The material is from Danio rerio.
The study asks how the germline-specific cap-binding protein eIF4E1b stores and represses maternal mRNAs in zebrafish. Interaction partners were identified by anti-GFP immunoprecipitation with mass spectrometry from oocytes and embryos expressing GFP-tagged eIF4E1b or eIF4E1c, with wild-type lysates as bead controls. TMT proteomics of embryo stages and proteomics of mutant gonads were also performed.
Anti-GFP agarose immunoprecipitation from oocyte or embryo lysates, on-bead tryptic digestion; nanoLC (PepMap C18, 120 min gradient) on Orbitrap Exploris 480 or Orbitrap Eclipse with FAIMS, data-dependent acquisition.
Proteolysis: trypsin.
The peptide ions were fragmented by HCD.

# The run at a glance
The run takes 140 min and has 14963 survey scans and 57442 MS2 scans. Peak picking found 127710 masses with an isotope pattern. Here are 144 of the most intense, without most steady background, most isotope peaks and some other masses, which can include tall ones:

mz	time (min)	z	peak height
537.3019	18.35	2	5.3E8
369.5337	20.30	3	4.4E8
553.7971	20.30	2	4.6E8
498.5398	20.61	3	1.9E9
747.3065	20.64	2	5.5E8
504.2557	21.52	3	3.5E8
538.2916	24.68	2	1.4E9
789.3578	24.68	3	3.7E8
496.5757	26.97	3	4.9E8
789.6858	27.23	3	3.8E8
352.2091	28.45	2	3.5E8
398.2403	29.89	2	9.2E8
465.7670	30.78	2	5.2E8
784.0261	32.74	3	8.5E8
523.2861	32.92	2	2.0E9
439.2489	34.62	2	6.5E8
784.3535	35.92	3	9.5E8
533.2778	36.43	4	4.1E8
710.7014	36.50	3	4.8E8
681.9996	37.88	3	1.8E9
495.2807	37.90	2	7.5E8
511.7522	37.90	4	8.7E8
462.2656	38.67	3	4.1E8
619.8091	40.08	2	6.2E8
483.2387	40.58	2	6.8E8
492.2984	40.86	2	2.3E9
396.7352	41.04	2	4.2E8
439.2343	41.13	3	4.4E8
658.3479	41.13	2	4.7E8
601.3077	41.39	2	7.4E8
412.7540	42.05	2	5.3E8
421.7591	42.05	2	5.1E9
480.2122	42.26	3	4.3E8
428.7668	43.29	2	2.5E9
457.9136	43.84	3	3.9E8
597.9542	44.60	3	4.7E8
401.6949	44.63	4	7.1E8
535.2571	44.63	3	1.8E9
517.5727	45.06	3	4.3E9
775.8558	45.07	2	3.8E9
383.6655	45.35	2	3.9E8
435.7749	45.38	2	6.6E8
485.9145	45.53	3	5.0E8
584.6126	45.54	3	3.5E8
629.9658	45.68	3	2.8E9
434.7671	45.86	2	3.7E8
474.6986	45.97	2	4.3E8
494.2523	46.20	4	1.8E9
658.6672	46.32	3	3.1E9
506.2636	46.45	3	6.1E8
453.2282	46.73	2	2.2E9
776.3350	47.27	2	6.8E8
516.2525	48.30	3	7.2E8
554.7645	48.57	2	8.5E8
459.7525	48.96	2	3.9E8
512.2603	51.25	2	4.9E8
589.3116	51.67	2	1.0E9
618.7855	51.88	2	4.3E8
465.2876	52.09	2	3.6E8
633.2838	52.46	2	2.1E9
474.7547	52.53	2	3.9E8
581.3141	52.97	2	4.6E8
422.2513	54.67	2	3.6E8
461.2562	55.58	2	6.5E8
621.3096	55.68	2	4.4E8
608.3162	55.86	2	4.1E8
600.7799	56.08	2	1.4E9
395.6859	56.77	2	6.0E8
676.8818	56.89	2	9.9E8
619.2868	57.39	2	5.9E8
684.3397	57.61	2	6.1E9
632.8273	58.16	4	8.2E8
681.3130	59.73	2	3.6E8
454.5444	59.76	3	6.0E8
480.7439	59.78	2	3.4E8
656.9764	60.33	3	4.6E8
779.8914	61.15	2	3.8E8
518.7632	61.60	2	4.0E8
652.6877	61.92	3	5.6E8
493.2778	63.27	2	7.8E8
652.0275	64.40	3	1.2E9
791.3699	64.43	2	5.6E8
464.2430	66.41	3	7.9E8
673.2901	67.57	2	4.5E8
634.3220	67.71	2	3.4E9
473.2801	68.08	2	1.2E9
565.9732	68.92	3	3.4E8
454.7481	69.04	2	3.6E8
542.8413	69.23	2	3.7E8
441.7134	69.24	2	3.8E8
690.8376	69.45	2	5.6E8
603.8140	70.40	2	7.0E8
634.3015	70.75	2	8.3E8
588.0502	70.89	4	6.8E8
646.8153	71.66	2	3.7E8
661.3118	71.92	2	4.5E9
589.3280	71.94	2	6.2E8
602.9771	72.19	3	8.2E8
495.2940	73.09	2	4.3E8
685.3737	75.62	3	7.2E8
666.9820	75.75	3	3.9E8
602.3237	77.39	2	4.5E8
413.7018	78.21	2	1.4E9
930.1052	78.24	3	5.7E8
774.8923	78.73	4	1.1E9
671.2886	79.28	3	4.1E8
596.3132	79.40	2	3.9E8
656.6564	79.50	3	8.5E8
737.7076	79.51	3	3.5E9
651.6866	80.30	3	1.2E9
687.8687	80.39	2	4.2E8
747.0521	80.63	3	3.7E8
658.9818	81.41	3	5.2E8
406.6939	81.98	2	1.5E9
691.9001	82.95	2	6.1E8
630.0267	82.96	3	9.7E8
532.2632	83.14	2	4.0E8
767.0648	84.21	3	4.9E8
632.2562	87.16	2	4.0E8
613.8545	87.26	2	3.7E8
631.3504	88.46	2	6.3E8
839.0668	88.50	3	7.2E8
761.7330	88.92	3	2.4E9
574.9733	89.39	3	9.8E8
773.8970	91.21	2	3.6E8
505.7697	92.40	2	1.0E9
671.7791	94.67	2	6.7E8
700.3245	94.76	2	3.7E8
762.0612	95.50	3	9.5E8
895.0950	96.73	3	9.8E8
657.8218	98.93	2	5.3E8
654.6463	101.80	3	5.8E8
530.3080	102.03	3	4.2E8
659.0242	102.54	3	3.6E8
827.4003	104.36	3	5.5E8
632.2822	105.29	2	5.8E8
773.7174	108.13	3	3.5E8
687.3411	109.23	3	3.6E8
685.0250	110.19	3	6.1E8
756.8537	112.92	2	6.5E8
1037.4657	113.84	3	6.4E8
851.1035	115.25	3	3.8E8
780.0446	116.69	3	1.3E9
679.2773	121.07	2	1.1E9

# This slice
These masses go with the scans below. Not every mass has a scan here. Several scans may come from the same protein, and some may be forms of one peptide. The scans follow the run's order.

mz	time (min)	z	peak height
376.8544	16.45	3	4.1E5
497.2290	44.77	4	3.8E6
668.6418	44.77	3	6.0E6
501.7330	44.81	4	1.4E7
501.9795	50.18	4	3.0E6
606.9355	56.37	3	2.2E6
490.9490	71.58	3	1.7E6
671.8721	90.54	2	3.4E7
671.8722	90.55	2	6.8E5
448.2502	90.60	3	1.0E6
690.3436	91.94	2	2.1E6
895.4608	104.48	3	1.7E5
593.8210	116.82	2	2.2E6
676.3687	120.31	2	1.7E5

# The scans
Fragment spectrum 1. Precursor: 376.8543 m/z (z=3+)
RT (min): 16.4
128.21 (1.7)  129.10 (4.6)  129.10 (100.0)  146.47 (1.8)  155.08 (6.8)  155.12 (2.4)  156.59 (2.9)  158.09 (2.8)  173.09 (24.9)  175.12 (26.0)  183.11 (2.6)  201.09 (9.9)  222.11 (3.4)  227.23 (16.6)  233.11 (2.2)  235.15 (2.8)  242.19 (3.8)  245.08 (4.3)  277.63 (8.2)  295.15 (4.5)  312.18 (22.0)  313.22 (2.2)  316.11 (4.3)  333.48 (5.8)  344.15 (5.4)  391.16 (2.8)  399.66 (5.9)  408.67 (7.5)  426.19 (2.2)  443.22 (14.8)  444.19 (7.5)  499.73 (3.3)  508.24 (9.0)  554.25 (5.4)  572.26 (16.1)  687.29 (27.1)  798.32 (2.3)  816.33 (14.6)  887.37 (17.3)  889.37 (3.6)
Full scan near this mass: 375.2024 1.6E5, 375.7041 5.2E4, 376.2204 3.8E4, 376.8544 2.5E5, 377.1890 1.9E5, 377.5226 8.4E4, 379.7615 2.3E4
Putative peptide: LKAEDEMHR (prob. 99%)
From: Golgi membrane protein 1 (golm1, F1QI79)
Annotated peaks:
128.21 (1.7)(unknown)  129.10 (4.6)(unknown)  129.10 (100.0)(unknown)  146.47 (1.8)(unknown)  155.08 (6.8)(unknown)  155.12 (2.4)(unknown)  156.59 (2.9)(y2^2)  158.09 (2.8)(y1-NH3)  173.09 (24.9)(internal AE-CO)  175.12 (26.0)(y1)  183.11 (2.6)(unknown)  201.09 (9.9)(internal AE)  222.11 (3.4)(y3^2)  227.23 (16.6)(unknown)  233.11 (2.2)(unknown)  235.15 (2.8)(unknown)  242.19 (3.8)(b2)  245.08 (4.3)(internal ED)  277.63 (8.2)(y4-H2O^2)  295.15 (4.5)(y2-NH3)  312.18 (22.0)(y2)  313.22 (2.2)(b3)  316.11 (4.3)(internal AED)  333.48 (5.8)(unknown)  344.15 (5.4)(y5^2)  391.16 (2.8)(unknown)  399.66 (5.9)(y6-H2O^2)  408.67 (7.5)(y6^2)  426.19 (2.2)(y3-NH3)  443.22 (14.8)(y3)  444.19 (7.5)(y7^2)  499.73 (3.3)(y8-NH3^2)  508.24 (9.0)(y8^2)  554.25 (5.4)(y4-H2O)  572.26 (16.1)(y4)  687.29 (27.1)(y5)  798.32 (2.3)(y6-H2O)  816.33 (14.6)(y6)  887.37 (17.3)(y7)  889.37 (3.6)(unknown)

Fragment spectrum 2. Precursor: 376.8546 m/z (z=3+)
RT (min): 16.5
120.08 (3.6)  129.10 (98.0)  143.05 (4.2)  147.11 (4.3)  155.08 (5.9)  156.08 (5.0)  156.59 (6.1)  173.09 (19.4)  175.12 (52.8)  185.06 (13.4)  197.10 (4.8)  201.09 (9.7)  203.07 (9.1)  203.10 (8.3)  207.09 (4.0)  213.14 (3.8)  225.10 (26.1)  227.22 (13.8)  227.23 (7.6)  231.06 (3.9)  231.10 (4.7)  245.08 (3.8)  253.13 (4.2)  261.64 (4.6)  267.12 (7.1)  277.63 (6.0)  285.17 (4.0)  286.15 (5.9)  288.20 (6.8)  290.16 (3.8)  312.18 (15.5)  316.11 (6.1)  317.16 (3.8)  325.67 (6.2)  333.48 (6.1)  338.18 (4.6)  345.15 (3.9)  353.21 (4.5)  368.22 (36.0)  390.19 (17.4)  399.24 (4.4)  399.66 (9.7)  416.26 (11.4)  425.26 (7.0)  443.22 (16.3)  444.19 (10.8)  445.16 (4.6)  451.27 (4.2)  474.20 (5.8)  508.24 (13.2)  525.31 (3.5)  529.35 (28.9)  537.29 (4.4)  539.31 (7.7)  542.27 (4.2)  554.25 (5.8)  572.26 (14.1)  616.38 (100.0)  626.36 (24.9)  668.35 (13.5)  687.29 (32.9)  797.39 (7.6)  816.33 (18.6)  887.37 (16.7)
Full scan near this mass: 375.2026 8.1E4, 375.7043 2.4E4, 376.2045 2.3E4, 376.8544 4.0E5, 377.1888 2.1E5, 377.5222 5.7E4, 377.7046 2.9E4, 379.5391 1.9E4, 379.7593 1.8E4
Same precursor as scan 1 and at about the same time. The peaks in common include scan 1's y2^2, y3, y4, y5, y6, y7, y7^2 and y8^2.
Putative peptide: LKAEDEMHR (prob. 99%)
From: Golgi membrane protein 1 (golm1, F1QI79)
Annotated peaks:
120.08 (3.6)(unknown)  129.10 (98.0)(unknown)  143.05 (4.2)(unknown)  147.11 (4.3)(unknown)  155.08 (5.9)(unknown)  156.08 (5.0)(unknown)  156.59 (6.1)(y2^2)  173.09 (19.4)(unknown)  175.12 (52.8)(y1)  185.06 (13.4)(unknown)  197.10 (4.8)(unknown)  201.09 (9.7)(unknown)  203.07 (9.1)(unknown)  203.10 (8.3)(unknown)  207.09 (4.0)(unknown)  213.14 (3.8)(unknown)  225.10 (26.1)(unknown)  227.22 (13.8)(unknown)  227.23 (7.6)(unknown)  231.06 (3.9)(unknown)  231.10 (4.7)(unknown)  245.08 (3.8)(unknown)  253.13 (4.2)(unknown)  261.64 (4.6)(unknown)  267.12 (7.1)(unknown)  277.63 (6.0)(y4-H2O^2)  285.17 (4.0)(unknown)  286.15 (5.9)(unknown)  288.20 (6.8)(unknown)  290.16 (3.8)(unknown)  312.18 (15.5)(y2)  316.11 (6.1)(internal AED)  317.16 (3.8)(unknown)  325.67 (6.2)(unknown)  333.48 (6.1)(unknown)  338.18 (4.6)(unknown)  345.15 (3.9)(unknown)  353.21 (4.5)(unknown)  368.22 (36.0)(unknown)  390.19 (17.4)(unknown)  399.24 (4.4)(unknown)  399.66 (9.7)(y6-H2O^2)  416.26 (11.4)(unknown)  425.26 (7.0)(unknown)  443.22 (16.3)(y3)  444.19 (10.8)(y7^2)  445.16 (4.6)(internal AEDE)  451.27 (4.2)(unknown)  474.20 (5.8)(unknown)  508.24 (13.2)(y8^2)  525.31 (3.5)(unknown)  529.35 (28.9)(unknown)  537.29 (4.4)(unknown)  539.31 (7.7)(unknown)  542.27 (4.2)(unknown)  554.25 (5.8)(y4-H2O)  572.26 (14.1)(y4)  616.38 (100.0)(unknown)  626.36 (24.9)(unknown)  668.35 (13.5)(unknown)  687.29 (32.9)(y5)  797.39 (7.6)(unknown)  816.33 (18.6)(y6)  887.37 (16.7)(y7)

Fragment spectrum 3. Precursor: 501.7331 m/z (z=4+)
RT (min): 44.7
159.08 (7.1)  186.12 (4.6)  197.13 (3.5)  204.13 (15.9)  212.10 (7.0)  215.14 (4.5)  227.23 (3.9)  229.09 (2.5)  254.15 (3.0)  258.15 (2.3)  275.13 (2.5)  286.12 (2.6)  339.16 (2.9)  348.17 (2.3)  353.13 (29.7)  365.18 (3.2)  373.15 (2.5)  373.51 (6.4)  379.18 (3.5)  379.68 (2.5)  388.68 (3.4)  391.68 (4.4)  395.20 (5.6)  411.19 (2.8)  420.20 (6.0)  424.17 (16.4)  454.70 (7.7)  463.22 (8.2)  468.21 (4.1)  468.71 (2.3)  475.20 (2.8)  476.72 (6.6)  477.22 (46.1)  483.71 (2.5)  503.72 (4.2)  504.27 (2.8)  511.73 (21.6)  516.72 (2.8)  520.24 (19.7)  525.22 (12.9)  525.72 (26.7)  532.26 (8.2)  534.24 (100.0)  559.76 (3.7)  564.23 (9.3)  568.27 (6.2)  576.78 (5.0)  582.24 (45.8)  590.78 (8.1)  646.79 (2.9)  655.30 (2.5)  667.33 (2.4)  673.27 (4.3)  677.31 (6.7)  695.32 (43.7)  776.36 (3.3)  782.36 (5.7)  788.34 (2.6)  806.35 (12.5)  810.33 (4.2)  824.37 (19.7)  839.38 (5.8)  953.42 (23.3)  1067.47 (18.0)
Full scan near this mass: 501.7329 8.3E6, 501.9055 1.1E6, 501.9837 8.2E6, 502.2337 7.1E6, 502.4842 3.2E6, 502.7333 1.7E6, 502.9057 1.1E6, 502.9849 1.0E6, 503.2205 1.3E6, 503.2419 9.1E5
Putative peptide: TGVHHYSGNNIELGTAC[+45.9877]GK (prob. 90%)
From: Large ribosomal subunit protein eL30 (rpl30, Q7ZUG6)
Annotated peaks:
159.08 (7.1)(b2)  186.12 (4.6)(y2-H2O)  197.13 (3.5)(unknown)  204.13 (15.9)(y2)  212.10 (7.0)(unknown)  215.14 (4.5)(unknown)  227.23 (3.9)(unknown)  229.09 (2.5)(internal NN)  254.15 (3.0)(unknown)  258.15 (2.3)(b3)  275.13 (2.5)(internal HH)  286.12 (2.6)(internal GNN)  339.16 (2.9)(b6-H2O^2)  348.17 (2.3)(b6^2)  353.13 (29.7)(y3)  365.18 (3.2)(unknown)  373.15 (2.5)(internal SGNN)  373.51 (6.4)(unknown)  379.18 (3.5)(unknown)  379.68 (2.5)(unknown)  388.68 (3.4)(unknown)  391.68 (4.4)(b7^2)  395.20 (5.6)(b4)  411.19 (2.8)(b8-H2O^2)  420.20 (6.0)(b8^2)  424.17 (16.4)(y4)  454.70 (7.7)(unknown)  463.22 (8.2)(unknown)  468.21 (4.1)(b9-H2O^2)  468.71 (2.3)(b9-NH3^2)  475.20 (2.8)(unknown)  476.72 (6.6)(unknown)  477.22 (46.1)(b9^2)  483.71 (2.5)(unknown)  503.72 (4.2)(unknown)  504.27 (2.8)(a5)  511.73 (21.6)(unknown)  516.72 (2.8)(unknown)  520.24 (19.7)(unknown)  525.22 (12.9)(y5)  525.72 (26.7)(b10-NH3^2)  532.26 (8.2)(b5)  534.24 (100.0)(b10^2)  559.76 (3.7)(unknown)  564.23 (9.3)(y6-H2O)  568.27 (6.2)(unknown)  576.78 (5.0)(unknown)  582.24 (45.8)(y6)  590.78 (8.1)(b11^2)  646.79 (2.9)(b12-NH3^2)  655.30 (2.5)(b12^2)  667.33 (2.4)(a6)  673.27 (4.3)(unknown)  677.31 (6.7)(b6-H2O)  695.32 (43.7)(b6)  776.36 (3.3)(unknown)  782.36 (5.7)(b7)  788.34 (2.6)(unknown)  806.35 (12.5)(y8-H2O)  810.33 (4.2)(unknown)  824.37 (19.7)(y8)  839.38 (5.8)(b8)  953.42 (23.3)(b9)  1067.47 (18.0)(b10)

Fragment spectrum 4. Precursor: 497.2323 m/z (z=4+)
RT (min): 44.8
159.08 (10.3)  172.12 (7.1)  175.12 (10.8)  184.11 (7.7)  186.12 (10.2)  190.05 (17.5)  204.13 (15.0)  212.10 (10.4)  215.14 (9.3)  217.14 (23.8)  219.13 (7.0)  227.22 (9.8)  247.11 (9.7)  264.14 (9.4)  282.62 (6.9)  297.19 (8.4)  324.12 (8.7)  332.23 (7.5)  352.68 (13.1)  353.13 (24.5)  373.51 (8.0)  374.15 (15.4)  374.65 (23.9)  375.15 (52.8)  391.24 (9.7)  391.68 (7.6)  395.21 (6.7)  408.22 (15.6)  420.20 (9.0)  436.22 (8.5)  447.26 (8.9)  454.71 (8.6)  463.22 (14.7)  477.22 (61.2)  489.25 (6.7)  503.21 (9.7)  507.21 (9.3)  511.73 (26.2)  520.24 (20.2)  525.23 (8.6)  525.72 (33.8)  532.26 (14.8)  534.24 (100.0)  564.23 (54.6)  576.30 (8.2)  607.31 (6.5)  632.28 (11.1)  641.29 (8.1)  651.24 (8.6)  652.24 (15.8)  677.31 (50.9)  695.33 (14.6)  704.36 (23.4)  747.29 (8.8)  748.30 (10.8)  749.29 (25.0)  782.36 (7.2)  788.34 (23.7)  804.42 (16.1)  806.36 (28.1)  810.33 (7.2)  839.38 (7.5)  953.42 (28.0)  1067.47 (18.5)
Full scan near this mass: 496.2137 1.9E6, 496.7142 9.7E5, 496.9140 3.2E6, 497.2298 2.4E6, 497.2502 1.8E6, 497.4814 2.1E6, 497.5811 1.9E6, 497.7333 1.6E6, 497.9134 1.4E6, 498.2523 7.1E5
Putative peptide: TGVHHYSGNNIELGT[-18.0106]AC[+45.9877]GK (prob. 40%)
From: Large ribosomal subunit protein eL30 (rpl30, Q7ZUG6), if the peptide is right
Annotated peaks:
159.08 (10.3)(b2)  172.12 (7.1)(unknown)  175.12 (10.8)(unknown)  184.11 (7.7)(unknown)  186.12 (10.2)(y2-H2O)  190.05 (17.5)(unknown)  204.13 (15.0)(y2)  212.10 (10.4)(internal GT[-18.0106]A)  215.14 (9.3)(unknown)  217.14 (23.8)(unknown)  219.13 (7.0)(unknown)  227.22 (9.8)(unknown)  247.11 (9.7)(unknown)  264.14 (9.4)(unknown)  282.62 (6.9)(y6^2)  297.19 (8.4)(unknown)  324.12 (8.7)(unknown)  332.23 (7.5)(unknown)  352.68 (13.1)(unknown)  353.13 (24.5)(y3)  373.51 (8.0)(unknown)  374.15 (15.4)(unknown)  374.65 (23.9)(unknown)  375.15 (52.8)(unknown)  391.24 (9.7)(unknown)  391.68 (7.6)(b7^2)  395.21 (6.7)(b4)  408.22 (15.6)(unknown)  420.20 (9.0)(b8^2)  436.22 (8.5)(unknown)  447.26 (8.9)(unknown)  454.71 (8.6)(unknown)  463.22 (14.7)(unknown)  477.22 (61.2)(b9^2)  489.25 (6.7)(unknown)  503.21 (9.7)(unknown)  507.21 (9.3)(y5)  511.73 (26.2)(unknown)  520.24 (20.2)(unknown)  525.23 (8.6)(b10-H2O^2)  525.72 (33.8)(b10-NH3^2)  532.26 (14.8)(b5)  534.24 (100.0)(b10^2)  564.23 (54.6)(y6)  576.30 (8.2)(unknown)  607.31 (6.5)(unknown)  632.28 (11.1)(unknown)  641.29 (8.1)(unknown)  651.24 (8.6)(unknown)  652.24 (15.8)(unknown)  677.31 (50.9)(y7)  695.33 (14.6)(b6)  704.36 (23.4)(unknown)  747.29 (8.8)(unknown)  748.30 (10.8)(unknown)  749.29 (25.0)(unknown)  782.36 (7.2)(b7)  788.34 (23.7)(y8-H2O)  804.42 (16.1)(unknown)  806.36 (28.1)(y8)  810.33 (7.2)(unknown)  839.38 (7.5)(b8)  953.42 (28.0)(b9)  1067.47 (18.5)(b10)

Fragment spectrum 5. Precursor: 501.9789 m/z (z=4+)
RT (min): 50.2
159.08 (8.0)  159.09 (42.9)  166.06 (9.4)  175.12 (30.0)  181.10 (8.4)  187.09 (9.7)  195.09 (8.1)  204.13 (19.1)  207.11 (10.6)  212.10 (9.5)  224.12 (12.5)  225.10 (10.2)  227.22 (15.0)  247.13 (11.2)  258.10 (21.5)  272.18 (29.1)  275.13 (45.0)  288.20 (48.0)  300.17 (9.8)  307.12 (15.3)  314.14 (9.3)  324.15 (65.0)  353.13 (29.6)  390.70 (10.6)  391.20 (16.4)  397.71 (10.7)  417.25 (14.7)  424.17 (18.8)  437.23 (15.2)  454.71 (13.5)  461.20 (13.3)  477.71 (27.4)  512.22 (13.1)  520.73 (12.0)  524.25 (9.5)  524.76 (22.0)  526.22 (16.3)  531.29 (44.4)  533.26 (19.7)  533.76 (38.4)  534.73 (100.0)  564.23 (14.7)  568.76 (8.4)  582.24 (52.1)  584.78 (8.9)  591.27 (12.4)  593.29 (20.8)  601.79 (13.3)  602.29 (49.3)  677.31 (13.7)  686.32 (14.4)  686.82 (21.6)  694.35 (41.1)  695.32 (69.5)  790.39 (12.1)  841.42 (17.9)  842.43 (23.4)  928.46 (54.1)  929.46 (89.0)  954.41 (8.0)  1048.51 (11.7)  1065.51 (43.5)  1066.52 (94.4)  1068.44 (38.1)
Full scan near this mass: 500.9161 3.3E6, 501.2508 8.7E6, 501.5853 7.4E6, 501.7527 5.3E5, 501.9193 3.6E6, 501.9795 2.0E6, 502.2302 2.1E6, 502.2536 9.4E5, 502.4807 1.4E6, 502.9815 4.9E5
Against scan 3, the neutral mass is about 0.98 Da heavier. The peaks in common include scan 3's b2, b6, y2, y3, y4 and y6. Moved by the same mass, divided by the ion's charge: scan 3's b9 to 954.41, b9^2 to 477.71, b10 to 1068.44, b10^2 to 534.73, b11^2 to 591.27.
Putative peptide: TGVHHYSGN[+0.9840]NIELGTAC[+45.9877]GK (prob. 65%)
From: Large ribosomal subunit protein eL30 (rpl30, Q7ZUG6), if the peptide is right
Annotated peaks:
159.08 (8.0)(b2)  159.09 (42.9)(unknown)  166.06 (9.4)(unknown)  175.12 (30.0)(unknown)  181.10 (8.4)(unknown)  187.09 (9.7)(unknown)  195.09 (8.1)(unknown)  204.13 (19.1)(y2)  207.11 (10.6)(unknown)  212.10 (9.5)(unknown)  224.12 (12.5)(unknown)  225.10 (10.2)(unknown)  227.22 (15.0)(unknown)  247.13 (11.2)(unknown)  258.10 (21.5)(unknown)  272.18 (29.1)(unknown)  275.13 (45.0)(unknown)  288.20 (48.0)(unknown)  300.17 (9.8)(unknown)  307.12 (15.3)(unknown)  314.14 (9.3)(unknown)  324.15 (65.0)(unknown)  353.13 (29.6)(y3)  390.70 (10.6)(unknown)  391.20 (16.4)(unknown)  397.71 (10.7)(unknown)  417.25 (14.7)(unknown)  424.17 (18.8)(y4)  437.23 (15.2)(unknown)  454.71 (13.5)(unknown)  461.20 (13.3)(unknown)  477.71 (27.4)(b9^2)  512.22 (13.1)(unknown)  520.73 (12.0)(unknown)  524.25 (9.5)(unknown)  524.76 (22.0)(unknown)  526.22 (16.3)(b10-NH3^2)  531.29 (44.4)(unknown)  533.26 (19.7)(unknown)  533.76 (38.4)(unknown)  534.73 (100.0)(b10^2)  564.23 (14.7)(y6-H2O)  568.76 (8.4)(unknown)  582.24 (52.1)(y6)  584.78 (8.9)(unknown)  591.27 (12.4)(b11^2)  593.29 (20.8)(unknown)  601.79 (13.3)(unknown)  602.29 (49.3)(unknown)  677.31 (13.7)(b6-H2O)  686.32 (14.4)(unknown)  686.82 (21.6)(unknown)  694.35 (41.1)(unknown)  695.32 (69.5)(b6)  790.39 (12.1)(unknown)  841.42 (17.9)(unknown)  842.43 (23.4)(unknown)  928.46 (54.1)(unknown)  929.46 (89.0)(unknown)  954.41 (8.0)(b9)  1048.51 (11.7)(unknown)  1065.51 (43.5)(unknown)  1066.52 (94.4)(unknown)  1068.44 (38.1)(b10)

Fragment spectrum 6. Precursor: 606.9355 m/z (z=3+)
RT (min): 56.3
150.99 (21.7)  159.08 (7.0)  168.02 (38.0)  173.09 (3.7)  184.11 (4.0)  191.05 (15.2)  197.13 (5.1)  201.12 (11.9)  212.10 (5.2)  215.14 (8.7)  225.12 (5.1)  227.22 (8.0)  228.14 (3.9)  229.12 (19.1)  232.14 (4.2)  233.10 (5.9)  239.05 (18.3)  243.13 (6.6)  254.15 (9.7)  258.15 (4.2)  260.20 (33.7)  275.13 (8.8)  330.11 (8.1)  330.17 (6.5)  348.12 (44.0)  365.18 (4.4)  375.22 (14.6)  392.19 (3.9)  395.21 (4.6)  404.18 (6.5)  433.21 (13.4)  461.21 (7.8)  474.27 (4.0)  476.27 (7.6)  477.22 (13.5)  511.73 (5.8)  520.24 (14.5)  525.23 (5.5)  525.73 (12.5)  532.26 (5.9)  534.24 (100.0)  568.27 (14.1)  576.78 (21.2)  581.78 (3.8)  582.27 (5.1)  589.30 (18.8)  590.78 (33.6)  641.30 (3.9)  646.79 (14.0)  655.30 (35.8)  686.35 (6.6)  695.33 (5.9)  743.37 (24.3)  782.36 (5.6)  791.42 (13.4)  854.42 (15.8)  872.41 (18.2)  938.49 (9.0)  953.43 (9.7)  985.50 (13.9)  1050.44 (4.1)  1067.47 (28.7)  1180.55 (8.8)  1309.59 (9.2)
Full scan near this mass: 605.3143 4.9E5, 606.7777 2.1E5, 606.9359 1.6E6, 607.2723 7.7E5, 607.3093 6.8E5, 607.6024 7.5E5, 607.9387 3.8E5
Against scan 3, the neutral mass is about 185.12 Da lighter. Shared peaks include that scan's b6, b7, b9, b9^2, b10, b10^2, b11^2 and b12^2. Shifted by that mass: that scan's y3 to 168.02 (y1 here), y4 to 239.05 (y2 here).
Putative peptide: TGVHHYSGNNIELGTAC[+45.9877] (prob. 90%)
From: Large ribosomal subunit protein eL30 (rpl30, Q7ZUG6)
Annotated peaks:
150.99 (21.7)(unknown)  159.08 (7.0)(b2)  168.02 (38.0)(y1)  173.09 (3.7)(internal TA)  184.11 (4.0)(unknown)  191.05 (15.2)(unknown)  197.13 (5.1)(unknown)  201.12 (11.9)(unknown)  212.10 (5.2)(unknown)  215.14 (8.7)(internal IE-CO)  225.12 (5.1)(internal IE-H2O)  227.22 (8.0)(unknown)  228.14 (3.9)(internal NI)  229.12 (19.1)(unknown)  232.14 (4.2)(unknown)  233.10 (5.9)(unknown)  239.05 (18.3)(y2)  243.13 (6.6)(internal IE)  254.15 (9.7)(unknown)  258.15 (4.2)(b3)  260.20 (33.7)(unknown)  275.13 (8.8)(internal HH)  330.11 (8.1)(unknown)  330.17 (6.5)(unknown)  348.12 (44.0)(unknown)  365.18 (4.4)(unknown)  375.22 (14.6)(unknown)  392.19 (3.9)(unknown)  395.21 (4.6)(b4)  404.18 (6.5)(unknown)  433.21 (13.4)(unknown)  461.21 (7.8)(unknown)  474.27 (4.0)(unknown)  476.27 (7.6)(unknown)  477.22 (13.5)(b9^2)  511.73 (5.8)(unknown)  520.24 (14.5)(unknown)  525.23 (5.5)(b10-H2O^2)  525.73 (12.5)(b10-NH3^2)  532.26 (5.9)(b5)  534.24 (100.0)(b10^2)  568.27 (14.1)(unknown)  576.78 (21.2)(unknown)  581.78 (3.8)(b11-H2O^2)  582.27 (5.1)(b11-NH3^2)  589.30 (18.8)(unknown)  590.78 (33.6)(b11^2)  641.30 (3.9)(unknown)  646.79 (14.0)(b12-NH3^2)  655.30 (35.8)(b12^2)  686.35 (6.6)(unknown)  695.33 (5.9)(b6)  743.37 (24.3)(unknown)  782.36 (5.6)(b7)  791.42 (13.4)(unknown)  854.42 (15.8)(unknown)  872.41 (18.2)(unknown)  938.49 (9.0)(unknown)  953.43 (9.7)(b9)  985.50 (13.9)(unknown)  1050.44 (4.1)(b10-NH3)  1067.47 (28.7)(b10)  1180.55 (8.8)(b11)  1309.59 (9.2)(b12)

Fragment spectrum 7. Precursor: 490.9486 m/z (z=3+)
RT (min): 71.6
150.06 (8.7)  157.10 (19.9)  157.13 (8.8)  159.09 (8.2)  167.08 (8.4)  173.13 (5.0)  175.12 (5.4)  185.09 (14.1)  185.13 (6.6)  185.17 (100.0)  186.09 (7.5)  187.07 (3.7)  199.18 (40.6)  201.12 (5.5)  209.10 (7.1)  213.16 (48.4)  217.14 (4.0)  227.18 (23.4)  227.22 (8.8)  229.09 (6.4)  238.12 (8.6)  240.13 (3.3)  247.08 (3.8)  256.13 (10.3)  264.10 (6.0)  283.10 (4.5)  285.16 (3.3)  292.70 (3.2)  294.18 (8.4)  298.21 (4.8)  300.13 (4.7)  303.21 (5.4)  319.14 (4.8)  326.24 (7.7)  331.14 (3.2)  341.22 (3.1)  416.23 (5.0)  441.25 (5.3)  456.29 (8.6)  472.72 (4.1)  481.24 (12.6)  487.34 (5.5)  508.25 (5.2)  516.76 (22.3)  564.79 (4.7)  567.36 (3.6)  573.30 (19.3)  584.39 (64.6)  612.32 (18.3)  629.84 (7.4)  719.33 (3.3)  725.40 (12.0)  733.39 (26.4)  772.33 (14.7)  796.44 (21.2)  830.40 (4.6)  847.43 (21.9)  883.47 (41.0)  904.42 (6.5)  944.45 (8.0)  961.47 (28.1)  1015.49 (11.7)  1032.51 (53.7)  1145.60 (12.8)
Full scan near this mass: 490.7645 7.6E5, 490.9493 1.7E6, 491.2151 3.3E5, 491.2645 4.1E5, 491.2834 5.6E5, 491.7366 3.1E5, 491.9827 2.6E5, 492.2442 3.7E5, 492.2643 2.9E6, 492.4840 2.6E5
Putative peptide: LVILANNC[+45.9877]PALRK (prob. 90%)
From: Large ribosomal subunit protein eL30 (rpl30, Q7ZUG6)
Annotated peaks:
150.06 (8.7)(unknown)  157.10 (19.9)(unknown)  157.13 (8.8)(internal LA-CO)  159.09 (8.2)(unknown)  167.08 (8.4)(unknown)  173.13 (5.0)(unknown)  175.12 (5.4)(unknown)  185.09 (14.1)(unknown)  185.13 (6.6)(internal LA)  185.17 (100.0)(a2)  186.09 (7.5)(internal AN)  187.07 (3.7)(unknown)  199.18 (40.6)(internal IL-CO)  201.12 (5.5)(unknown)  209.10 (7.1)(unknown)  213.16 (48.4)(b2)  217.14 (4.0)(unknown)  227.18 (23.4)(internal IL)  227.22 (8.8)(unknown)  229.09 (6.4)(internal NN)  238.12 (8.6)(unknown)  240.13 (3.3)(unknown)  247.08 (3.8)(unknown)  256.13 (10.3)(unknown)  264.10 (6.0)(unknown)  283.10 (4.5)(unknown)  285.16 (3.3)(unknown)  292.70 (3.2)(y5^2)  294.18 (8.4)(unknown)  298.21 (4.8)(internal ILA)  300.13 (4.7)(internal ANN)  303.21 (5.4)(y2)  319.14 (4.8)(unknown)  326.24 (7.7)(b3)  331.14 (3.2)(unknown)  341.22 (3.1)(unknown)  416.23 (5.0)(unknown)  441.25 (5.3)(unknown)  456.29 (8.6)(unknown)  472.72 (4.1)(y8-NH3^2)  481.24 (12.6)(y8^2)  487.34 (5.5)(y4)  508.25 (5.2)(y9-NH3^2)  516.76 (22.3)(y9^2)  564.79 (4.7)(y10-NH3^2)  567.36 (3.6)(y5-NH3)  573.30 (19.3)(y10^2)  584.39 (64.6)(y5)  612.32 (18.3)(unknown)  629.84 (7.4)(y11^2)  719.33 (3.3)(unknown)  725.40 (12.0)(unknown)  733.39 (26.4)(y6)  772.33 (14.7)(unknown)  796.44 (21.2)(unknown)  830.40 (4.6)(y7-NH3)  847.43 (21.9)(y7)  883.47 (41.0)(unknown)  904.42 (6.5)(unknown)  944.45 (8.0)(y8-NH3)  961.47 (28.1)(y8)  1015.49 (11.7)(y9-NH3)  1032.51 (53.7)(y9)  1145.60 (12.8)(y10)

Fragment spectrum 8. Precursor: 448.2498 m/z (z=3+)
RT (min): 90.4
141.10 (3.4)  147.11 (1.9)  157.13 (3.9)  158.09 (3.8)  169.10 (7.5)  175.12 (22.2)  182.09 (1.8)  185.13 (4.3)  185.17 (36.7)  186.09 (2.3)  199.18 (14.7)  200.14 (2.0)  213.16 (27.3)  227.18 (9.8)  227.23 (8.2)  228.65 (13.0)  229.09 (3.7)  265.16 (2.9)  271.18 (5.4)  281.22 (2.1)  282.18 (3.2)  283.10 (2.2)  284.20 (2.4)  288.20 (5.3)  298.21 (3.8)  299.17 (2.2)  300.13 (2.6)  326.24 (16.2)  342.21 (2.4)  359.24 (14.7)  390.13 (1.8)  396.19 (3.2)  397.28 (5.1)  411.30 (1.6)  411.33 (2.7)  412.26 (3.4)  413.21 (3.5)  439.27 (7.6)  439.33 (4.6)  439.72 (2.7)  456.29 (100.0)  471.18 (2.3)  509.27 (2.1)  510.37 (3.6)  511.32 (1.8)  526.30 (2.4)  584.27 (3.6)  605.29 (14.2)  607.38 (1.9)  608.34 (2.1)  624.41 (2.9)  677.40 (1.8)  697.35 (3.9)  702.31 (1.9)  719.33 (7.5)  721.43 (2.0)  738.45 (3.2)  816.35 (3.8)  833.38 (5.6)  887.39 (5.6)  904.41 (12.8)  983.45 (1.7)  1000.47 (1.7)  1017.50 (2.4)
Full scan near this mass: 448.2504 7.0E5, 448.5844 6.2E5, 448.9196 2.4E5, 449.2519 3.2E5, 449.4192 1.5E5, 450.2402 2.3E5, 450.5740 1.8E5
Relative to scan 7, the neutral mass is about 128.10 Da lighter. The peaks in common include scan 7's b2 and b3. Shifted by that mass, divided by the ion's charge: scan 7's y2 to 175.12 (y1 here), y4 to 359.24 (y3 here), y5 to 456.29 (y4 here), y5^2 to 228.65 (y4^2 here), y6 to 605.29 (y5 here).
Putative peptide: LVILANNC[+45.9877]PALR (prob. 90%)
From: Large ribosomal subunit protein eL30 (rpl30, Q7ZUG6)
Annotated peaks:
141.10 (3.4)(internal PA-CO)  147.11 (1.9)(unknown)  157.13 (3.9)(internal LA-CO)  158.09 (3.8)(y1-NH3)  169.10 (7.5)(internal PA)  175.12 (22.2)(y1)  182.09 (1.8)(unknown)  185.13 (4.3)(internal LA)  185.17 (36.7)(a2)  186.09 (2.3)(internal AN)  199.18 (14.7)(internal IL-CO)  200.14 (2.0)(unknown)  213.16 (27.3)(b2)  227.18 (9.8)(internal IL)  227.23 (8.2)(unknown)  228.65 (13.0)(y4^2)  229.09 (3.7)(internal NN)  265.16 (2.9)(unknown)  271.18 (5.4)(y2-NH3)  281.22 (2.1)(unknown)  282.18 (3.2)(internal PAL)  283.10 (2.2)(unknown)  284.20 (2.4)(unknown)  288.20 (5.3)(y2)  298.21 (3.8)(internal ILA)  299.17 (2.2)(internal LAN)  300.13 (2.6)(internal ANN)  326.24 (16.2)(b3)  342.21 (2.4)(y3-NH3)  359.24 (14.7)(y3)  390.13 (1.8)(unknown)  396.19 (3.2)(unknown)  397.28 (5.1)(internal VILA)  411.30 (1.6)(unknown)  411.33 (2.7)(a4)  412.26 (3.4)(internal ILAN)  413.21 (3.5)(internal LANN)  439.27 (7.6)(y4-NH3)  439.33 (4.6)(b4)  439.72 (2.7)(unknown)  456.29 (100.0)(y4)  471.18 (2.3)(unknown)  509.27 (2.1)(unknown)  510.37 (3.6)(b5)  511.32 (1.8)(unknown)  526.30 (2.4)(unknown)  584.27 (3.6)(unknown)  605.29 (14.2)(y5)  607.38 (1.9)(b6-NH3)  608.34 (2.1)(unknown)  624.41 (2.9)(b6)  677.40 (1.8)(unknown)  697.35 (3.9)(unknown)  702.31 (1.9)(y6-NH3)  719.33 (7.5)(y6)  721.43 (2.0)(b7-NH3)  738.45 (3.2)(b7)  816.35 (3.8)(y7-NH3)  833.38 (5.6)(y7)  887.39 (5.6)(y8-NH3)  904.41 (12.8)(y8)  983.45 (1.7)(unknown)  1000.47 (1.7)(y9-NH3)  1017.50 (2.4)(y9)

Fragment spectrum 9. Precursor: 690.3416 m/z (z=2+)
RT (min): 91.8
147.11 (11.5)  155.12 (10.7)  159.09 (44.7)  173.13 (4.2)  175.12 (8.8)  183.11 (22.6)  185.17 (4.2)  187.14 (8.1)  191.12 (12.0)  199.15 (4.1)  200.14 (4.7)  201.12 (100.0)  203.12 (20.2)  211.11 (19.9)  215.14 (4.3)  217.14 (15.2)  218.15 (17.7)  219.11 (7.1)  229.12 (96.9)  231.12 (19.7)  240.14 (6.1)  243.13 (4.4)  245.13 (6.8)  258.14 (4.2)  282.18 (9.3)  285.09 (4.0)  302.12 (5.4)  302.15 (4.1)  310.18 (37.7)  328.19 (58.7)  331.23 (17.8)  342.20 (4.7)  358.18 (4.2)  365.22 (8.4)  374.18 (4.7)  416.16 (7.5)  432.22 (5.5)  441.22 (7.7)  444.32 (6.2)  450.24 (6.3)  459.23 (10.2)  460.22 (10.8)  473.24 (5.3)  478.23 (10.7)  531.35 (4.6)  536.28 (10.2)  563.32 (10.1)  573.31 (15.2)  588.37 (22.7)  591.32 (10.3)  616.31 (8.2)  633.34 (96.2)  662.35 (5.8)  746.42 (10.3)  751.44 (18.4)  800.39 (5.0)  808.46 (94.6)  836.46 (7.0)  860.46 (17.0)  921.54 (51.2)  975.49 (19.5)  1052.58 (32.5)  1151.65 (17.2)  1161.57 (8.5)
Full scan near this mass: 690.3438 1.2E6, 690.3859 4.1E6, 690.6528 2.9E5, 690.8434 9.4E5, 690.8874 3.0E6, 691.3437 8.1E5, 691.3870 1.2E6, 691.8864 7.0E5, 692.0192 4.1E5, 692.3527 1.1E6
Putative peptide: FAWDNLPPYTR (prob. 99%)
From: Uncharacterized protein si:ch73-90k17.1 (si:ch73-90k17.1, A0A8M3B2Y9)
Annotated peaks:
147.11 (11.5)(unknown)  155.12 (10.7)(unknown)  159.09 (44.7)(W immonium)  173.13 (4.2)(unknown)  175.12 (8.8)(y1)  183.11 (22.6)(unknown)  185.17 (4.2)(unknown)  187.14 (8.1)(unknown)  191.12 (12.0)(a2)  199.15 (4.1)(unknown)  200.14 (4.7)(unknown)  201.12 (100.0)(unknown)  203.12 (20.2)(unknown)  211.11 (19.9)(unknown)  215.14 (4.3)(unknown)  217.14 (15.2)(unknown)  218.15 (17.7)(unknown)  219.11 (7.1)(b2)  229.12 (96.9)(unknown)  231.12 (19.7)(unknown)  240.14 (6.1)(unknown)  243.13 (4.4)(unknown)  245.13 (6.8)(unknown)  258.14 (4.2)(unknown)  282.18 (9.3)(unknown)  285.09 (4.0)(unknown)  302.12 (5.4)(unknown)  302.15 (4.1)(unknown)  310.18 (37.7)(unknown)  328.19 (58.7)(unknown)  331.23 (17.8)(unknown)  342.20 (4.7)(unknown)  358.18 (4.2)(internal PPY)  365.22 (8.4)(unknown)  374.18 (4.7)(unknown)  416.16 (7.5)(internal WDN)  432.22 (5.5)(unknown)  441.22 (7.7)(unknown)  444.32 (6.2)(unknown)  450.24 (6.3)(unknown)  459.23 (10.2)(unknown)  460.22 (10.8)(unknown)  473.24 (5.3)(unknown)  478.23 (10.7)(unknown)  531.35 (4.6)(unknown)  536.28 (10.2)(y4)  563.32 (10.1)(unknown)  573.31 (15.2)(unknown)  588.37 (22.7)(unknown)  591.32 (10.3)(unknown)  616.31 (8.2)(y5-NH3)  633.34 (96.2)(y5)  662.35 (5.8)(unknown)  746.42 (10.3)(y6)  751.44 (18.4)(unknown)  800.39 (5.0)(unknown)  808.46 (94.6)(unknown)  836.46 (7.0)(unknown)  860.46 (17.0)(y7)  921.54 (51.2)(unknown)  975.49 (19.5)(y8)  1052.58 (32.5)(unknown)  1151.65 (17.2)(unknown)  1161.57 (8.5)(y9)
Another precursor seems to contribute: EVVMLGYGSLIAK (2+), giving y1 147.11, y2 218.15, b2 229.12, b3 328.19, y3 331.23, y4 444.32, b4 459.23, y5 531.35, y6 588.37, y7 751.44, y8 808.46, y9 921.54, y10 1052.58, y11 1151.65

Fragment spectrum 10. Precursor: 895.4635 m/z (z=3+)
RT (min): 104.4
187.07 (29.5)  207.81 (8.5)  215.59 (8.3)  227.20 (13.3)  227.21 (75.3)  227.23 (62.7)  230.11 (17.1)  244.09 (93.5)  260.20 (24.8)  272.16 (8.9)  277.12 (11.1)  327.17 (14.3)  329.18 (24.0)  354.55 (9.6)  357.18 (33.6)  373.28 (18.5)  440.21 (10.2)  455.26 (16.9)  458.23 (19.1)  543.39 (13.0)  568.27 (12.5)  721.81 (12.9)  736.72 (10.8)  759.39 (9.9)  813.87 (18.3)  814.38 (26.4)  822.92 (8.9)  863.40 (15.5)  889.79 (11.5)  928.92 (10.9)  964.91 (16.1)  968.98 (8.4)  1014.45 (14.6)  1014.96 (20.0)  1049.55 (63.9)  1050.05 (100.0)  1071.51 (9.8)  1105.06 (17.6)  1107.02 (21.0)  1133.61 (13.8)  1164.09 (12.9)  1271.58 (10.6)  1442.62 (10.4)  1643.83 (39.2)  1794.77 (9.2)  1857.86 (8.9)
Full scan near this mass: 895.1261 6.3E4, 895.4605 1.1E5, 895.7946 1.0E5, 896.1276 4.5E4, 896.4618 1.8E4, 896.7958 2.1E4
Putative peptide: DAGLTQPQTKPHFEC[+45.9877]GDGVLAVLLK picked at isotope +1 (prob. 90%)
From: Uncharacterized protein si:ch73-90k17.1 (si:ch73-90k17.1, A0A8M3B2Y9)
Annotated peaks:
187.07 (29.5)(b2)  207.81 (8.5)(unknown)  215.59 (8.3)(unknown)  227.20 (13.3)(unknown)  227.21 (75.3)(unknown)  227.23 (62.7)(unknown)  230.11 (17.1)(internal TQ)  244.09 (93.5)(b3)  260.20 (24.8)(y2)  272.16 (8.9)(internal GLT)  277.12 (11.1)(internal FE)  327.17 (14.3)(internal TQP)  329.18 (24.0)(a4)  354.55 (9.6)(unknown)  357.18 (33.6)(b4)  373.28 (18.5)(y3)  440.21 (10.2)(b5-H2O)  455.26 (16.9)(internal PQTK)  458.23 (19.1)(b5)  543.39 (13.0)(y5)  568.27 (12.5)(b6-H2O)  721.81 (12.9)(unknown)  736.72 (10.8)(unknown)  759.39 (9.9)(unknown)  813.87 (18.3)(unknown)  814.38 (26.4)(unknown)  822.92 (8.9)(unknown)  863.40 (15.5)(unknown)  889.79 (11.5)(unknown)  928.92 (10.9)(unknown)  964.91 (16.1)(b18^2)  968.98 (8.4)(unknown)  1014.45 (14.6)(b19^2)  1014.96 (20.0)(unknown)  1049.55 (63.9)(y19^2)  1050.05 (100.0)(y19^2 iso1)  1071.51 (9.8)(unknown)  1105.06 (17.6)(y20-NH3^2)  1107.02 (21.0)(unknown)  1133.61 (13.8)(y11)  1164.09 (12.9)(unknown)  1271.58 (10.6)(unknown)  1442.62 (10.4)(unknown)  1643.83 (39.2)(y15)  1794.77 (9.2)(unknown)  1857.86 (8.9)(unknown)

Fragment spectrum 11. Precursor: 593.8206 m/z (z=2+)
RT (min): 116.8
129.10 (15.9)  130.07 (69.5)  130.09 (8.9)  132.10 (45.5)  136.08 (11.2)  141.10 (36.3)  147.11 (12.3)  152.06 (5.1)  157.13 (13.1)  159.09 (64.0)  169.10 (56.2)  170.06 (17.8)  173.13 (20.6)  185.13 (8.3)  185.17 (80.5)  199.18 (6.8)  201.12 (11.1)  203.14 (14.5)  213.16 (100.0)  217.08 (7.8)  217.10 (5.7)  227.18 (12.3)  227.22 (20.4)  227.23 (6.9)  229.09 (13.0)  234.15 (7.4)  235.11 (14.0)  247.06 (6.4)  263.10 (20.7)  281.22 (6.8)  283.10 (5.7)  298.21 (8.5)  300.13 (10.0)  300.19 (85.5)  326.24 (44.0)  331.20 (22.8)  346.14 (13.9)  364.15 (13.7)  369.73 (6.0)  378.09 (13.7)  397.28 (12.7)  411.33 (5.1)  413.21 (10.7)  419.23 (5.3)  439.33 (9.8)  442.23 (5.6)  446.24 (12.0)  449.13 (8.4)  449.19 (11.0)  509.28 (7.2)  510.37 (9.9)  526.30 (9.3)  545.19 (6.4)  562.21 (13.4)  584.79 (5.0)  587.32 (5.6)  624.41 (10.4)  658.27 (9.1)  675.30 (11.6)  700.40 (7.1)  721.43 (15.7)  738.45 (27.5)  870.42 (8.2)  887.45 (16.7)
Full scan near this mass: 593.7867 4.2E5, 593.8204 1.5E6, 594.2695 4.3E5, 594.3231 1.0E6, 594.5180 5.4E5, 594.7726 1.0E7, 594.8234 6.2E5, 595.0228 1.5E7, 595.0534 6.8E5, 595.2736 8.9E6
Against scan 8, this peptide measures about 156.10 Da lighter. Shared peaks include scan 8's b2, b3, b4, b5, b6 and b7. Moved by the same mass: that scan's y2 to 132.10 (y1 here), y3 to 203.14 (y2 here), y4 to 300.19 (y3 here), y5 to 449.19 (y4 here).
Putative peptide: LVILANNC[+45.9877]PAL (prob. 90%)
From: Large ribosomal subunit protein eL30 (rpl30, Q7ZUG6)
Annotated peaks:
129.10 (15.9)(unknown)  130.07 (69.5)(unknown)  130.09 (8.9)(unknown)  132.10 (45.5)(y1)  136.08 (11.2)(unknown)  141.10 (36.3)(internal PA-CO)  147.11 (12.3)(unknown)  152.06 (5.1)(unknown)  157.13 (13.1)(unknown)  159.09 (64.0)(unknown)  169.10 (56.2)(internal PA)  170.06 (17.8)(unknown)  173.13 (20.6)(unknown)  185.13 (8.3)(y2-H2O)  185.17 (80.5)(a2)  199.18 (6.8)(internal IL-CO)  201.12 (11.1)(unknown)  203.14 (14.5)(y2)  213.16 (100.0)(b2)  217.08 (7.8)(unknown)  217.10 (5.7)(unknown)  227.18 (12.3)(internal IL)  227.22 (20.4)(unknown)  227.23 (6.9)(unknown)  229.09 (13.0)(internal NN)  234.15 (7.4)(unknown)  235.11 (14.0)(unknown)  247.06 (6.4)(internal C[+45.9877]P)  263.10 (20.7)(unknown)  281.22 (6.8)(unknown)  283.10 (5.7)(unknown)  298.21 (8.5)(internal ILA)  300.13 (10.0)(internal ANN)  300.19 (85.5)(y3)  326.24 (44.0)(b3)  331.20 (22.8)(unknown)  346.14 (13.9)(unknown)  364.15 (13.7)(unknown)  369.73 (6.0)(unknown)  378.09 (13.7)(internal NNC[+45.9877])  397.28 (12.7)(internal VILA)  411.33 (5.1)(a4)  413.21 (10.7)(internal LANN)  419.23 (5.3)(unknown)  439.33 (9.8)(b4)  442.23 (5.6)(unknown)  446.24 (12.0)(unknown)  449.13 (8.4)(internal ANNC[+45.9877])  449.19 (11.0)(y4)  509.28 (7.2)(unknown)  510.37 (9.9)(b5)  526.30 (9.3)(unknown)  545.19 (6.4)(unknown)  562.21 (13.4)(unknown)  584.79 (5.0)(unknown)  587.32 (5.6)(unknown)  624.41 (10.4)(b6)  658.27 (9.1)(unknown)  675.30 (11.6)(unknown)  700.40 (7.1)(unknown)  721.43 (15.7)(b7-NH3)  738.45 (27.5)(b7)  870.42 (8.2)(b8-NH3)  887.45 (16.7)(b8)

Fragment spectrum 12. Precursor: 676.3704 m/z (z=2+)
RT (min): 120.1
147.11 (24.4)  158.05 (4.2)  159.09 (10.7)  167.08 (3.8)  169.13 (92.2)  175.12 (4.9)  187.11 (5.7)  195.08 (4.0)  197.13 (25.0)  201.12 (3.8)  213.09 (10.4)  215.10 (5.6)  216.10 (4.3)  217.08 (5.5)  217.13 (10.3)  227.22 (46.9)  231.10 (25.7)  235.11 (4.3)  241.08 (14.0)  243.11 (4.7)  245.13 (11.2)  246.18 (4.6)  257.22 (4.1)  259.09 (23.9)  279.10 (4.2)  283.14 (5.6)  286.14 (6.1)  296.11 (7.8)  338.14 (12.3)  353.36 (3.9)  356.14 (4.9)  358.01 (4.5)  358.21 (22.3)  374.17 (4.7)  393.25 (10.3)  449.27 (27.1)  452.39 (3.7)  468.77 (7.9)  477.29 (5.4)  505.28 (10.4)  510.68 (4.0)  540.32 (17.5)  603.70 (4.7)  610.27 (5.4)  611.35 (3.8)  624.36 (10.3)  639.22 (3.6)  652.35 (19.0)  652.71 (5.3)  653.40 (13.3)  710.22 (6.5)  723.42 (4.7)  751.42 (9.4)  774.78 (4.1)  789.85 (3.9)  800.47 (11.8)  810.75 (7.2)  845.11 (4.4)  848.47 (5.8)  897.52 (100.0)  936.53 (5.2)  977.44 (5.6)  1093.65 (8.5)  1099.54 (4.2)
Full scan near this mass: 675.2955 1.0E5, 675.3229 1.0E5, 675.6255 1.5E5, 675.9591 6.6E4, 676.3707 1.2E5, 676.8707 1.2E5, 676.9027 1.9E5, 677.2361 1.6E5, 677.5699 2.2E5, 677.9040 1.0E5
Putative peptide: EEPVPFLFFVK (prob. 99%)
From: Notchless protein homolog 1 (nle1, F1QDT3)
Annotated peaks:
147.11 (24.4)(y1)  158.05 (4.2)(unknown)  159.09 (10.7)(unknown)  167.08 (3.8)(unknown)  169.13 (92.2)(unknown)  175.12 (4.9)(unknown)  187.11 (5.7)(unknown)  195.08 (4.0)(unknown)  197.13 (25.0)(unknown)  201.12 (3.8)(unknown)  213.09 (10.4)(unknown)  215.10 (5.6)(unknown)  216.10 (4.3)(unknown)  217.08 (5.5)(unknown)  217.13 (10.3)(unknown)  227.22 (46.9)(unknown)  231.10 (25.7)(a2)  235.11 (4.3)(unknown)  241.08 (14.0)(b2-H2O)  243.11 (4.7)(unknown)  245.13 (11.2)(unknown)  246.18 (4.6)(y2)  257.22 (4.1)(unknown)  259.09 (23.9)(b2)  279.10 (4.2)(unknown)  283.14 (5.6)(unknown)  286.14 (6.1)(unknown)  296.11 (7.8)(unknown)  338.14 (12.3)(b3-H2O)  353.36 (3.9)(unknown)  356.14 (4.9)(b3)  358.01 (4.5)(unknown)  358.21 (22.3)(internal PFL)  374.17 (4.7)(unknown)  393.25 (10.3)(y3)  449.27 (27.1)(y7^2)  452.39 (3.7)(unknown)  468.77 (7.9)(unknown)  477.29 (5.4)(unknown)  505.28 (10.4)(internal PFLF)  510.68 (4.0)(unknown)  540.32 (17.5)(y4)  603.70 (4.7)(unknown)  610.27 (5.4)(unknown)  611.35 (3.8)(unknown)  624.36 (10.3)(unknown)  639.22 (3.6)(unknown)  652.35 (19.0)(internal PFLFF)  652.71 (5.3)(unknown)  653.40 (13.3)(y5)  710.22 (6.5)(unknown)  723.42 (4.7)(unknown)  751.42 (9.4)(internal PFLFFV)  774.78 (4.1)(unknown)  789.85 (3.9)(unknown)  800.47 (11.8)(y6)  810.75 (7.2)(unknown)  845.11 (4.4)(unknown)  848.47 (5.8)(unknown)  897.52 (100.0)(y7)  936.53 (5.2)(unknown)  977.44 (5.6)(unknown)  1093.65 (8.5)(y9)  1099.54 (4.2)(unknown)

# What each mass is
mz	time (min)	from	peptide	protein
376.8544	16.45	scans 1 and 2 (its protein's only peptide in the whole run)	LKAEDEMHR	golm1 (rests on one peptide)
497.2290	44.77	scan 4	TGVHHYSGNNIELGT[-18.0106]AC[+45.9877]GK (only a guess)	rpl30, if the peptide is right
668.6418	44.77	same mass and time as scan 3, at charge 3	TGVHHYSGNNIELGTAC[+45.9877]GK	rpl30
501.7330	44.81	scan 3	TGVHHYSGNNIELGTAC[+45.9877]GK	rpl30
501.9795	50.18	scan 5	TGVHHYSGN[+0.9840]NIELGTAC[+45.9877]GK (uncertain)	rpl30, if the peptide is right
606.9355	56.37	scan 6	TGVHHYSGNNIELGTAC[+45.9877]	rpl30
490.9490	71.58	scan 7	LVILANNC[+45.9877]PALRK	rpl30
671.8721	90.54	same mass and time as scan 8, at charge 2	LVILANNC[+45.9877]PALR	rpl30
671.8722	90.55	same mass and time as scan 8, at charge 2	LVILANNC[+45.9877]PALR	rpl30
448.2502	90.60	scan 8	LVILANNC[+45.9877]PALR	rpl30
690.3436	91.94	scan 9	FAWDNLPPYTR	si:ch73-90k17.1
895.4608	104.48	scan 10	DAGLTQPQTKPHFEC[+45.9877]GDGVLAVLLK picked at isotope +1	si:ch73-90k17.1
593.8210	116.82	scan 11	LVILANNC[+45.9877]PAL	rpl30
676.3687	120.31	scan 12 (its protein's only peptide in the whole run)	EEPVPFLFFVK	nle1 (rests on one peptide)

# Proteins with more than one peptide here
- Scans 3, 6, 7, 8 and 11: 5 peptides of Large ribosomal subunit protein eL30 (rpl30, Q7ZUG6). These scans cover residues 45-57 and 69-87 of its 117 residues. Scans 4 and 5 may belong here too.
- Scans 9 and 10: 2 peptides of Uncharacterized protein si:ch73-90k17.1 (si:ch73-90k17.1, A0A8M3B2Y9). These scans cover residues 57-81 and 382-392 of its 622 residues.